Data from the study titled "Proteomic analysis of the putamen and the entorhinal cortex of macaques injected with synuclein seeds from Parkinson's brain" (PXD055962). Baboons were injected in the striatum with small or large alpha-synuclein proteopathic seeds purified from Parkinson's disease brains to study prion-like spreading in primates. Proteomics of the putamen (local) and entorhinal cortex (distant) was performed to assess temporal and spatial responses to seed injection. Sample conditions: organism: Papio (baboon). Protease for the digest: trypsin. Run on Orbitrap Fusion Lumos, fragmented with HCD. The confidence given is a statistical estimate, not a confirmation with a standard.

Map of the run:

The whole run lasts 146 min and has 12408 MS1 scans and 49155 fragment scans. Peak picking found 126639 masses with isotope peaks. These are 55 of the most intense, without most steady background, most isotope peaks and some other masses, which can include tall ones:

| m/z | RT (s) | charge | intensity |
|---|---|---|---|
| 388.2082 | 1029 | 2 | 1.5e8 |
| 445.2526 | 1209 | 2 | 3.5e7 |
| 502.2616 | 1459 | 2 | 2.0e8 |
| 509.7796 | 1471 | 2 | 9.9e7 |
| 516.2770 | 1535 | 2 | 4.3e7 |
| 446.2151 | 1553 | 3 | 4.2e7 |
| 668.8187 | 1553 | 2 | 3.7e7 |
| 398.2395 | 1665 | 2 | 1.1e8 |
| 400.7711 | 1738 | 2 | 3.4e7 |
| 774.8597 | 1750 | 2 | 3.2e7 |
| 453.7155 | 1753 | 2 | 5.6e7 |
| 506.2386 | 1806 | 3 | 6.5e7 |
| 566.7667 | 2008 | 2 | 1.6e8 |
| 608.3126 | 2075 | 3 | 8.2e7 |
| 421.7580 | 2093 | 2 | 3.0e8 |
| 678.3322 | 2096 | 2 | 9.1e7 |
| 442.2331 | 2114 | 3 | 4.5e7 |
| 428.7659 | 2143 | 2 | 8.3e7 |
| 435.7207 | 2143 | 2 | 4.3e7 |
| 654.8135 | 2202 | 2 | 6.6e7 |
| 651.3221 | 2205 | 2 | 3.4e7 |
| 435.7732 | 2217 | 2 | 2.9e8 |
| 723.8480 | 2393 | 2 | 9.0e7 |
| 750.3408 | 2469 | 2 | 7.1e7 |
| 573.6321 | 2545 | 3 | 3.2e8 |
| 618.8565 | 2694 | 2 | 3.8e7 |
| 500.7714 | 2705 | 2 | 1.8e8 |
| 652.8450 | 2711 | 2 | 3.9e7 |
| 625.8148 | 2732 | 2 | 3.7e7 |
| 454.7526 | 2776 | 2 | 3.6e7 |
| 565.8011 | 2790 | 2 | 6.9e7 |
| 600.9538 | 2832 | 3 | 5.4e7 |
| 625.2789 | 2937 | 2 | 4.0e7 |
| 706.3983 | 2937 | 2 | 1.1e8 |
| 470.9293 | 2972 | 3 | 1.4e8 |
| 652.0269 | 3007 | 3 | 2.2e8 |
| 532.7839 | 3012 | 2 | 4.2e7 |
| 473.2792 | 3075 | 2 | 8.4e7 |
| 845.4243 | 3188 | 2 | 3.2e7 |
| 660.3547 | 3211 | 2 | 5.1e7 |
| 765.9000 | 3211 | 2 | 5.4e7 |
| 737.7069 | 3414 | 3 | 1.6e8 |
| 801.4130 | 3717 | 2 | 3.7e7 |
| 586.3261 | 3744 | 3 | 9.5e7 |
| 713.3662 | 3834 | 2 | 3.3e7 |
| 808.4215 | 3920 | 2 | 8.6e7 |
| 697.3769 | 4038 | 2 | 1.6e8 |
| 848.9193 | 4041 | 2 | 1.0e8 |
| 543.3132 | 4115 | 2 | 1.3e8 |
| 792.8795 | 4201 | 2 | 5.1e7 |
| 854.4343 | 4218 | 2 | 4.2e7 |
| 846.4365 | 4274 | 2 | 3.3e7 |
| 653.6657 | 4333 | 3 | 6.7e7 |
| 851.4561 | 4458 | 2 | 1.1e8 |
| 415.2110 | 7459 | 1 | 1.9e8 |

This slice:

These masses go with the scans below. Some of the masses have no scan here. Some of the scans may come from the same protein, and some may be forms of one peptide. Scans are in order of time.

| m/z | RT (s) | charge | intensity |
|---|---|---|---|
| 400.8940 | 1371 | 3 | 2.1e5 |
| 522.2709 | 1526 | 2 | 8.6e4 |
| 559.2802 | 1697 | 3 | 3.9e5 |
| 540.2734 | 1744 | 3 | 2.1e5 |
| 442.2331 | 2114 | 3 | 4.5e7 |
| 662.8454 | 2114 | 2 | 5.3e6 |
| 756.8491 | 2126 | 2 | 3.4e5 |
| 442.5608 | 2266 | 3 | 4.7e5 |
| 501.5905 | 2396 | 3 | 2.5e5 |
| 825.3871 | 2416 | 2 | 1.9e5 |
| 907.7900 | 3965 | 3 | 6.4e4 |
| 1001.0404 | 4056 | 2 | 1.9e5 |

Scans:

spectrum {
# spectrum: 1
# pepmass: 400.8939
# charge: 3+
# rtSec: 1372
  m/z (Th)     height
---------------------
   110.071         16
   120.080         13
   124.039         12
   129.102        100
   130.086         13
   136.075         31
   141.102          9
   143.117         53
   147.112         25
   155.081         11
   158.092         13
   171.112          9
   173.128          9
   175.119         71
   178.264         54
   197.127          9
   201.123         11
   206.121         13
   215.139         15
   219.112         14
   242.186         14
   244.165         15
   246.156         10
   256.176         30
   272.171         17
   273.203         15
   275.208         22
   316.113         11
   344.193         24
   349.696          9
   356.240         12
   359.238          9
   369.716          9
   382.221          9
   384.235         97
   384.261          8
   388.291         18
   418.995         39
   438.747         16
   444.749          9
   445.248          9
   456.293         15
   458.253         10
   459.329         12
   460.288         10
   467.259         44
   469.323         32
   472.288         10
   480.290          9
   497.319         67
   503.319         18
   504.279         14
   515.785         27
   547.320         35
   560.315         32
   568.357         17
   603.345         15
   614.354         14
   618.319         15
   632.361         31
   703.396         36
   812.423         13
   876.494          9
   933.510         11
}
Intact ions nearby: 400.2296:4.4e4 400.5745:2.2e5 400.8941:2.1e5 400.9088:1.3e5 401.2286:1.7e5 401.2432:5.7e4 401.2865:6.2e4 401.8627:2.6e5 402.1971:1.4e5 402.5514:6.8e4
Annotated peaks: y1 +R = 175.119 | y2 +A = 246.156 | y3 +L = 359.238 | y4 +T = 460.288 | y5 +S = 547.320 | y8 +SGK[Carbamidomethyl] = 876.494 | y8++ = 438.747 | y9 +G = 933.510 | y9++ = 467.259 | y10++ +P = 515.785 | y10+++ = 344.193 | b2 +GL = 171.112 | y1-NH3 = 158.092 | y9-H2O++ = 458.253 | a2 = 143.117
Rank 1: GLPGSGK[Carbamidomethyl]STLAR (70%)
From: 2',3'-cyclic-nucleotide 3'-phosphodiesterase (CNP, A0A096P5R1, Papio anubis), if the peptide is right

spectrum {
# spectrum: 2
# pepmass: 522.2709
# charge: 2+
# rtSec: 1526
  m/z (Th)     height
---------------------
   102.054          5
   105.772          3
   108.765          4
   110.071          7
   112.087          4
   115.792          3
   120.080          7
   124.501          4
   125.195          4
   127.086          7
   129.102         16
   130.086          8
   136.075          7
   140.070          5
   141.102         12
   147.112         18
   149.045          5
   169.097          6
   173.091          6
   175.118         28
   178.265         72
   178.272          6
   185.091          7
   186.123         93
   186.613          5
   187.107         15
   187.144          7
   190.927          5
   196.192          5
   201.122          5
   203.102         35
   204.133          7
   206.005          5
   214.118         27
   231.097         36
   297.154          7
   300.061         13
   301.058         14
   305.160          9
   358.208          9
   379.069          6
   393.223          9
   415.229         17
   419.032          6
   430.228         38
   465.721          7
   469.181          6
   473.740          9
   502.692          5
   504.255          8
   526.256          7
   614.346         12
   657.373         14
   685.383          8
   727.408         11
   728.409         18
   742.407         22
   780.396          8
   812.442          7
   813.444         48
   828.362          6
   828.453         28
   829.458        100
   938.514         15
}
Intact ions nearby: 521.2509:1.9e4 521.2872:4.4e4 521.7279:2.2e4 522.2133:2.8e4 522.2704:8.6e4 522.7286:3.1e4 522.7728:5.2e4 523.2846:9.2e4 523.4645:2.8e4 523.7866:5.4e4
Annotated peaks: y1 +K = 147.112 | y2 +G = 204.133 | y4 +PE = 430.228 | y6 +AL = 614.346 | y7 +A = 685.383 | y8 +G = 742.407 | y9 +A = 813.444 | b2 +TE = 231.097 | y1-H2O = 129.102 | y1-NH3 = 130.086 | y2-H2O = 186.123 | y2-NH3 = 187.107 | a2 = 203.102 | imm. E = 102.054
Rank 1: TEAGAALPEGK (99%)
From: Regulating synaptic membrane exocytosis 1 (RIMS1, A0A096NQJ3, Papio anubis)
Probable second peptide in the scan: NVTAIQGPGGK (2+), giving b2 = 214.118 | y4 = 358.208 | y5 = 415.229 | y8 = 727.408 | y9 = 828.453

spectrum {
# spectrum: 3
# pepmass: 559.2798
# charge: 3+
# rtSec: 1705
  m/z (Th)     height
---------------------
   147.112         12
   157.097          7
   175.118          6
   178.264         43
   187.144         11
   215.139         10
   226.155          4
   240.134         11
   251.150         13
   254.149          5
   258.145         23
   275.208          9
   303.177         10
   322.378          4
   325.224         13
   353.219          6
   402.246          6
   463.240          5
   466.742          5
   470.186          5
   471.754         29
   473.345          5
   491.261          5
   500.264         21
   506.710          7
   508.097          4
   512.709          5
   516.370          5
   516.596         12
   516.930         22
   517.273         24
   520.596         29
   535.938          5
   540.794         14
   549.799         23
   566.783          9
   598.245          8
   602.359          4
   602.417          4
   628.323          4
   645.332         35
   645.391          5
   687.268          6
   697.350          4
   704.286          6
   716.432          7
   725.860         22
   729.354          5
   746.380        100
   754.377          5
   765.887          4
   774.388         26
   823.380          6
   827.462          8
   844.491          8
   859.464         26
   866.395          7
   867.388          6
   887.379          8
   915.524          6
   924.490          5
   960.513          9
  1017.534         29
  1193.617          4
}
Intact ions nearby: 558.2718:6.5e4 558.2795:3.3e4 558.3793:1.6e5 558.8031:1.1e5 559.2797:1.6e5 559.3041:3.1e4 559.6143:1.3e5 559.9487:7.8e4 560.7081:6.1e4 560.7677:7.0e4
Annotated peaks: y1 +K = 147.112 | y2 +K = 275.208 | y4 +VV = 473.345 | y6 +QD = 716.432 | y7 +Q = 844.491 | y8 +A = 915.524 | y10 +DY = 1193.617 | y12++ +AE = 697.350 | y13++ +G = 725.860 | y14++ +P = 774.388 | y14+++ = 516.596 | b6 = 598.245 | y7-NH3 = 827.462 | y14+++ M+1 = 516.930
Rank 1: [Carbamidomethyl]-APGAEDYAQQDVVKK (40%)
From: 2',3'-cyclic-nucleotide 3'-phosphodiesterase (CNP, A0A096P5R1, Papio anubis), if the peptide is right

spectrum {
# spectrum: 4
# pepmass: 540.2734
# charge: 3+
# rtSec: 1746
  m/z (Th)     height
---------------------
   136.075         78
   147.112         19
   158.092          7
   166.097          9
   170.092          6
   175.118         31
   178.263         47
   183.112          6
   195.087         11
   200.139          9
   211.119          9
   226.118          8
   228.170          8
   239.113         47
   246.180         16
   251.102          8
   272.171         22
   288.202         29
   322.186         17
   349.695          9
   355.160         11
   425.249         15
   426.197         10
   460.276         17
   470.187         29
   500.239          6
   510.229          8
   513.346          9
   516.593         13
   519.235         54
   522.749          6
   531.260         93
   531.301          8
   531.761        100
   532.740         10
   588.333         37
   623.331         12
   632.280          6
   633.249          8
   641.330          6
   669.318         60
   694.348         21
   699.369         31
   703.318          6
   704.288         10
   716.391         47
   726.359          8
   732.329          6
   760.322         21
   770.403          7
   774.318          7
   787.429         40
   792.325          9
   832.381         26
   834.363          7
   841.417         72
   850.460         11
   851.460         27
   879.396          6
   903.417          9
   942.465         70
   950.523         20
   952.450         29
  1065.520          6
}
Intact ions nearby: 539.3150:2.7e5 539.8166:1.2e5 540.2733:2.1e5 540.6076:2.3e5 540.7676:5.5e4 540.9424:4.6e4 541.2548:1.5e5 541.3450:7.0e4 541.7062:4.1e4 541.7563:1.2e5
Annotated peaks: y1 +K = 147.112 | y2 +V = 246.180 | y4 +DV = 460.276 | y5 +Q = 588.333 | y6 +Q = 716.391 | y7 +A = 787.429 | y9 +DY = 1065.520 | b2 +KA = 200.139 | b5 +PGA = 425.249 | b7 +ED = 669.318 | b8 +Y = 832.381 | b9 +A = 903.417 | y2-H2O = 228.170 | y6-NH3 = 699.369 | y6-H2O++ = 349.695 | y7-NH3 = 770.403 | b2-NH3 = 183.112 | internal APG = 226.118 | internal PGAE = 355.160 | internal PGAED = 470.187 | internal PGAEDY = 633.249 | imm. Y = 136.075
Rank 1: KAPGAEDYAQQDVVK (99%)
From: 2',3'-cyclic-nucleotide 3'-phosphodiesterase (CNP, A0A096P5R1, Papio anubis)

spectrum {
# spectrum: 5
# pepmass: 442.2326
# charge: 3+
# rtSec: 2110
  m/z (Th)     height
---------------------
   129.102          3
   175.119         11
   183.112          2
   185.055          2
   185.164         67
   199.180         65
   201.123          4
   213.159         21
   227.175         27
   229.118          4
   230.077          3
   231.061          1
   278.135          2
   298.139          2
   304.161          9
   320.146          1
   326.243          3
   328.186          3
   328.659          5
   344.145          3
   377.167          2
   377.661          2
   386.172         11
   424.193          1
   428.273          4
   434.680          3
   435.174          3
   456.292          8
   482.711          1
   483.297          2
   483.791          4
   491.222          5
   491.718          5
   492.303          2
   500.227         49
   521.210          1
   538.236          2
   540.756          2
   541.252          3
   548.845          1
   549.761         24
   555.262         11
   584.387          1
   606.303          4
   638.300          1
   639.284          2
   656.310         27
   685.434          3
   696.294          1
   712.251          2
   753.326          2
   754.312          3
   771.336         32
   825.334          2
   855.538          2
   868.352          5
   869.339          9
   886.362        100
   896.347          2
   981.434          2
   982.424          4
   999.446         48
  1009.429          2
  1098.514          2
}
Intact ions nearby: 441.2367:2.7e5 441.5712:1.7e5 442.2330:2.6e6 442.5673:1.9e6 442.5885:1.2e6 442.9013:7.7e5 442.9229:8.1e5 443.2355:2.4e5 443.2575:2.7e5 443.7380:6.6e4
Annotated peaks: y1 +R = 175.119 | y2 +E = 304.161 | y4 +NH = 555.262 | y4++ = 278.135 | y5 +T = 656.310 | y5++ = 328.659 | y6 +D = 771.336 | y6++ = 386.172 | y7 +D = 886.362 | y8 +L = 999.446 | y8++ = 500.227 | y9 +V = 1098.514 | y9++ = 549.761 | y10++ +L = 606.303 | b2 +IL = 227.175 | b3 +V = 326.243 | y3-NH3 = 424.193 | y4-NH3 = 538.236 | y5-H2O = 638.300 | y5-NH3 = 639.284 | y5-NH3++ = 320.146 | y6-H2O = 753.326 | y6-NH3 = 754.312 | y6-H2O++ = 377.167 | y6-NH3++ = 377.661 | y7-H2O = 868.352 | y7-NH3 = 869.339 | y7-H2O++ = 434.680 | y7-NH3++ = 435.174 | y8-H2O = 981.434 | y8-NH3 = 982.424 | y8-H2O++ = 491.222 | y8-NH3++ = 491.718 | y9-H2O++ = 540.756 | y9-NH3++ = 541.252 | a2 = 199.180 | internal LV-CO = 185.164 | internal LD-CO = 201.123 | internal LV = 213.159 | internal LD = 229.118 | internal DD = 231.061 | internal VLD = 328.186 | internal LDD = 344.145
Rank 1: ILVLDDTNHER (99%)
From: 2',3'-cyclic-nucleotide 3'-phosphodiesterase (CNP, A0A096P5R1, Papio anubis)

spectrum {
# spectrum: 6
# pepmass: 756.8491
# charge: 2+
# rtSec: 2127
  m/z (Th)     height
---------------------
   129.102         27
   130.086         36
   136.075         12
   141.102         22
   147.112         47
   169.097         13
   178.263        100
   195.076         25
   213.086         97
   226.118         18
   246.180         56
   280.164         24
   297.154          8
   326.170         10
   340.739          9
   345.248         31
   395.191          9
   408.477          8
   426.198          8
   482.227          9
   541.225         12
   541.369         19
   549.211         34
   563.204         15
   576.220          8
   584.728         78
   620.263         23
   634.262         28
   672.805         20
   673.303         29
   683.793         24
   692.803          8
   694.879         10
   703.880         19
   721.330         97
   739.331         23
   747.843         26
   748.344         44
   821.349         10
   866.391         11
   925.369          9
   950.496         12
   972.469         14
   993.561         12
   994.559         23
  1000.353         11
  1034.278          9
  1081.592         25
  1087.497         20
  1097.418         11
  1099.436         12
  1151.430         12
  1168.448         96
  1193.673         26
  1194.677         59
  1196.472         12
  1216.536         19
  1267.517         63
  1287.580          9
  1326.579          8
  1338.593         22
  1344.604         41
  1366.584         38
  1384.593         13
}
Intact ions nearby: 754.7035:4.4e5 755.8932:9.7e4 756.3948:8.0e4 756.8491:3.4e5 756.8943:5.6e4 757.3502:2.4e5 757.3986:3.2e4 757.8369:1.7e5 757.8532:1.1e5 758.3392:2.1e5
Relative to scan 4, the neutral mass is about 106.11 Da lighter. Shared peaks include scan 4's y1 and y2. Moved by the same mass: that scan's b7 to 563.204 (b6 here).
Annotated peaks: y1 +K = 147.112 | y2 +V = 246.180 | y3 +V = 345.248 | y8 = 950.496 | y9 +D[Cation:Na] = 1087.497 | y10 +E = 1216.536 | y11 +A = 1287.580 | y12 +G = 1344.604 | y12++ = 672.805 | y13++ +P = 721.330 | b2 +AP = 169.097 | b3 +G = 226.118 | b4 +A = 297.154 | b5 +E = 426.198 | b6 +D[Cation:Na] = 563.204 | b9 +YAQ = 925.369 | b11 +QD = 1168.448 | b12 +V = 1267.517 | b13 +V = 1366.584 | y1-H2O = 129.102 | y1-NH3 = 130.086 | y12-H2O = 1326.579 | b11-NH3 = 1151.430 | a2 = 141.102 | a13 = 1338.593 | prec-H2O++ = 747.843 | imm. Y = 136.075 | y12++ M+1 = 673.303 | prec-H2O++ M+1 = 748.344
Rank 1: APGAEDYAQQDVVK, carrying a sodium ion in place of a proton (+21.982 Da) at an undetermined site (90%)
From: 2',3'-cyclic-nucleotide 3'-phosphodiesterase (CNP, A0A096P5R1, Papio anubis)

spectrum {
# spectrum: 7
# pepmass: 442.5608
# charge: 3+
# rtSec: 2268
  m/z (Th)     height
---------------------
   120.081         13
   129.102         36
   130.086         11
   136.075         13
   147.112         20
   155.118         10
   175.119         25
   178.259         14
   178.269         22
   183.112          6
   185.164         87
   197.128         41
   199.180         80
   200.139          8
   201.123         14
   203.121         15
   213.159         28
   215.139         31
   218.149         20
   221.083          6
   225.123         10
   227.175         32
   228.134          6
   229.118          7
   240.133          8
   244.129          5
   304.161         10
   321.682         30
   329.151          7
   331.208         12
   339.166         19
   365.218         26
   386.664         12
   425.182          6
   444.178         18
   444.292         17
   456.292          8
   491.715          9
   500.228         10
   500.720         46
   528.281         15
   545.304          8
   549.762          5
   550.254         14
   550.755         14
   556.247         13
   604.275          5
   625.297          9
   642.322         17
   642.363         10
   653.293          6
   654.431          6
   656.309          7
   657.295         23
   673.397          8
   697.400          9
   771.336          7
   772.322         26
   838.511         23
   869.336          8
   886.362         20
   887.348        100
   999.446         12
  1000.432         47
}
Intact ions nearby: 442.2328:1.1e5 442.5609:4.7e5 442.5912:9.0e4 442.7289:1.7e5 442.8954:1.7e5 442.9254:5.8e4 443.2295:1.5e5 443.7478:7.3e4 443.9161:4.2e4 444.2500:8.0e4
Relative to scan 5, this peptide measures about 0.98 Da heavier. The peaks in common include that scan's b2, y1 and y2. Moved by the same mass, divided by the ion's charge: scan 5's y4 to 556.247, y5 to 657.295, y5++ to 329.151, y6 to 772.322, y6++ to 386.664.
Annotated peaks: y1 +R = 175.119 | y2 +E = 304.161 | y4 +N[Deamidated]H = 556.247 | y5 +T = 657.295 | y5++ = 329.151 | y6 +D = 772.322 | y6++ = 386.664 | y7 +D = 887.348 | y7++ = 444.178 | y8 +L = 1000.432 | y8++ = 500.720 | y9++ +V = 550.254 | b2 +IL = 227.175 | y7-H2O = 869.336 | y8-H2O++ = 491.715 | a2 = 199.180 | y9++ M+1 = 550.755
Rank 1: ILVLDDTN[Deamidated]HER (95%)
From: 2',3'-cyclic-nucleotide 3'-phosphodiesterase (CNP, A0A096P5R1, Papio anubis)

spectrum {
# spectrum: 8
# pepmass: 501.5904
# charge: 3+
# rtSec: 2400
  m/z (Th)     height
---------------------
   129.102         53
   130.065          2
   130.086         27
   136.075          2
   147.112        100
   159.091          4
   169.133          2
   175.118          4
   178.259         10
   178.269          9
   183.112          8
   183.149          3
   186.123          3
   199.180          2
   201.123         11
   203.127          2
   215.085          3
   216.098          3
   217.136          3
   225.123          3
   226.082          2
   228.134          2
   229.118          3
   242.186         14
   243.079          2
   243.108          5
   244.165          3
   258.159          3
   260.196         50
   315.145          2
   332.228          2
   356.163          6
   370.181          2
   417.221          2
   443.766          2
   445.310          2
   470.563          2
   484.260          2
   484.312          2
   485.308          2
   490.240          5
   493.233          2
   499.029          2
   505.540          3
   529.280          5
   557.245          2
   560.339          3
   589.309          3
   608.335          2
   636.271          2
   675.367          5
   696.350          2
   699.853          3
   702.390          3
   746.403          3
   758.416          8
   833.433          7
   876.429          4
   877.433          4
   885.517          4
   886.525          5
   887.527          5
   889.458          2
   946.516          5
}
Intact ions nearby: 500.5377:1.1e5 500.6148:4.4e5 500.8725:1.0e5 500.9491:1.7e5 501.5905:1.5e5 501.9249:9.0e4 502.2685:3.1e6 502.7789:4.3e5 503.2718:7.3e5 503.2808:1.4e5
Annotated peaks: y1 +K = 147.112 | y2 +K[Carbamidomethyl] = 332.228 | y3 +L = 445.310 | y4 +D = 560.339 | y5 +D = 675.367 | y6 +A = 746.403 | y7 +S = 833.433 | y7++ = 417.221 | y8 +L = 946.516 | b2 +NQ = 243.108 | b4 +WQ = 557.245 | y1-H2O = 129.102 | y1-NH3 = 130.086 | y9-NH3++ = 529.280 | b2-NH3 = 226.082 | imm. W = 159.091
Rank 1: NQWQLSADDLK[Carbamidomethyl]K (90%)
From: 2',3'-cyclic-nucleotide 3'-phosphodiesterase (CNP, A0A096P5R1, Papio anubis)

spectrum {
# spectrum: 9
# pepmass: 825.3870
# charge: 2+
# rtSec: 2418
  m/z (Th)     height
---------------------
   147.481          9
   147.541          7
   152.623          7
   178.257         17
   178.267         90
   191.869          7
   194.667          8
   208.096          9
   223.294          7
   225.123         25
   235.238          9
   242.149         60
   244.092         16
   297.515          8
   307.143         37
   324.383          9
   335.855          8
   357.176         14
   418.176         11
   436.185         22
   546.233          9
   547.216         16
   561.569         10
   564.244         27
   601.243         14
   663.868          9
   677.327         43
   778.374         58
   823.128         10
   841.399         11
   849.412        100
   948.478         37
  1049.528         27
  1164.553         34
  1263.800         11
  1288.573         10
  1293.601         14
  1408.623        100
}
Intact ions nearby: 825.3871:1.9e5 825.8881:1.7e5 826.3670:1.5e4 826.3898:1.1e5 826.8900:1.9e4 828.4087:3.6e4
Annotated peaks: y2 +C[Carbamidomethyl]K = 307.143 | y3 +E = 436.185 | y4 +Q = 564.244 | y5 +L = 677.327 | y6 +T = 778.374 | y7 +A = 849.412 | y8 +V = 948.478 | y9 +T = 1049.528 | y10 +D = 1164.553 | y11 +E = 1293.601 | y12 +D = 1408.623 | b2 +LQ = 242.149 | b3 +D = 357.176 | b5 +ED = 601.243 | y3-H2O = 418.176 | y4-H2O = 546.233 | y4-NH3 = 547.216 | b2-NH3 = 225.123 | internal QD = 244.092
Rank 1: LQDEDTVATLQEC[Carbamidomethyl]K (99%)
From: 2',3'-cyclic-nucleotide 3'-phosphodiesterase (CNP, A0A096P5R1, Papio anubis)

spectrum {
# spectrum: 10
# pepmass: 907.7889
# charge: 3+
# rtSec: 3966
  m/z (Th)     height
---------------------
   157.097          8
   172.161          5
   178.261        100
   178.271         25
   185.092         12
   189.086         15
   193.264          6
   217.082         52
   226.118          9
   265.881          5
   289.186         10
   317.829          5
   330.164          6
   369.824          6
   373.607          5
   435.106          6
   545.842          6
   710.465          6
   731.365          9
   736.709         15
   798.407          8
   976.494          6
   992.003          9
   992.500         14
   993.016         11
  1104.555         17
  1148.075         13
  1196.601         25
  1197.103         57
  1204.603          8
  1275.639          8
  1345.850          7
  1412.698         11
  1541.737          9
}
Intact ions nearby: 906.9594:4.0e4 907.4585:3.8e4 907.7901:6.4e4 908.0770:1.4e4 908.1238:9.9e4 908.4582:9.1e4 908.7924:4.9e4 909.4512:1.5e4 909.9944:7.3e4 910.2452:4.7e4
Annotated peaks: y3 +AAK = 289.186 | y11 = 1204.603 | y12 +A = 1275.639 | y13 +H = 1412.698 | y14 +E = 1541.737 | y18++ = 992.003 | y20++ +PQ = 1104.555 | y21++ +S = 1148.075 | y22++ +P = 1196.601 | b2 +SE = 217.082 | b3 +I = 330.164 | a2 = 189.086 | y18++ M+1 = 992.500 | y22++ M+1 = 1197.103
Rank 1: SEIPSPQSQLLEHAETNLLESEAAK (90%)
From: Neurabin-1 (PPP1R9A, A0A2I3M2B9, Papio anubis)

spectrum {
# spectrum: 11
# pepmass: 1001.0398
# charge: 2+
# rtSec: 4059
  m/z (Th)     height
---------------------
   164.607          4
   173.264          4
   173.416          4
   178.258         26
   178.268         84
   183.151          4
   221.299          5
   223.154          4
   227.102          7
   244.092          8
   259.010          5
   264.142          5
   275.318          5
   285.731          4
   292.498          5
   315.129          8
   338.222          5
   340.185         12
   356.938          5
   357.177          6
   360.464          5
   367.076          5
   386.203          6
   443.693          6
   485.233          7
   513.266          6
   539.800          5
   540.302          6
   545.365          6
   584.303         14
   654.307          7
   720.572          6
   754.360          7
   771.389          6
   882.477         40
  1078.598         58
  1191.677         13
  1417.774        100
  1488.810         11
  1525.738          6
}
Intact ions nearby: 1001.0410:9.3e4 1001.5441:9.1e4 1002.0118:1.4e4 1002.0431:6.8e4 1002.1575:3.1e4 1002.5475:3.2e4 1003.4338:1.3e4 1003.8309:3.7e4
Annotated peaks: -
Rank 1: no confident match

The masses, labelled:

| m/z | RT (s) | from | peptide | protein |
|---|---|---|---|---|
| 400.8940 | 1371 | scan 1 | GLPGSGK[Carbamidomethyl]STLAR (uncertain) | CNP, if the peptide is right |
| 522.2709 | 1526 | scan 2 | TEAGAALPEGK | RIMS1 |
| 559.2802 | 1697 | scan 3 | [Carbamidomethyl]-APGAEDYAQQDVVKK (only a guess) | CNP, if the peptide is right |
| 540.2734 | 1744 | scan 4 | KAPGAEDYAQQDVVK | CNP |
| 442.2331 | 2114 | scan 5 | ILVLDDTNHER | CNP |
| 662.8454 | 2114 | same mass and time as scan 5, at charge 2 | ILVLDDTNHER | CNP |
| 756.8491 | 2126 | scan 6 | APGAEDYAQQDVVK with a sodium ion in place of a proton (+21.982 Da); the site is not settled | CNP |
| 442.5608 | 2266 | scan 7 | ILVLDDTN[Deamidated]HER | CNP |
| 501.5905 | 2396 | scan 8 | NQWQLSADDLK[Carbamidomethyl]K | CNP |
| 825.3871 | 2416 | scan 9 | LQDEDTVATLQEC[Carbamidomethyl]K | CNP |
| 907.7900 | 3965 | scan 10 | SEIPSPQSQLLEHAETNLLESEAAK | PPP1R9A |
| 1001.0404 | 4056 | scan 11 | unknown | - |

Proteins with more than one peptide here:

- Scans 4, 5, 6, 7, 8 and 9: 5 peptides of 2',3'-cyclic-nucleotide 3'-phosphodiesterase (CNP, A0A096P5R1, Papio anubis). These scans cover residues 37-50, 118-128, 165-176 and 261-275 of its 421 residues. Scans 1 and 3 may belong here too.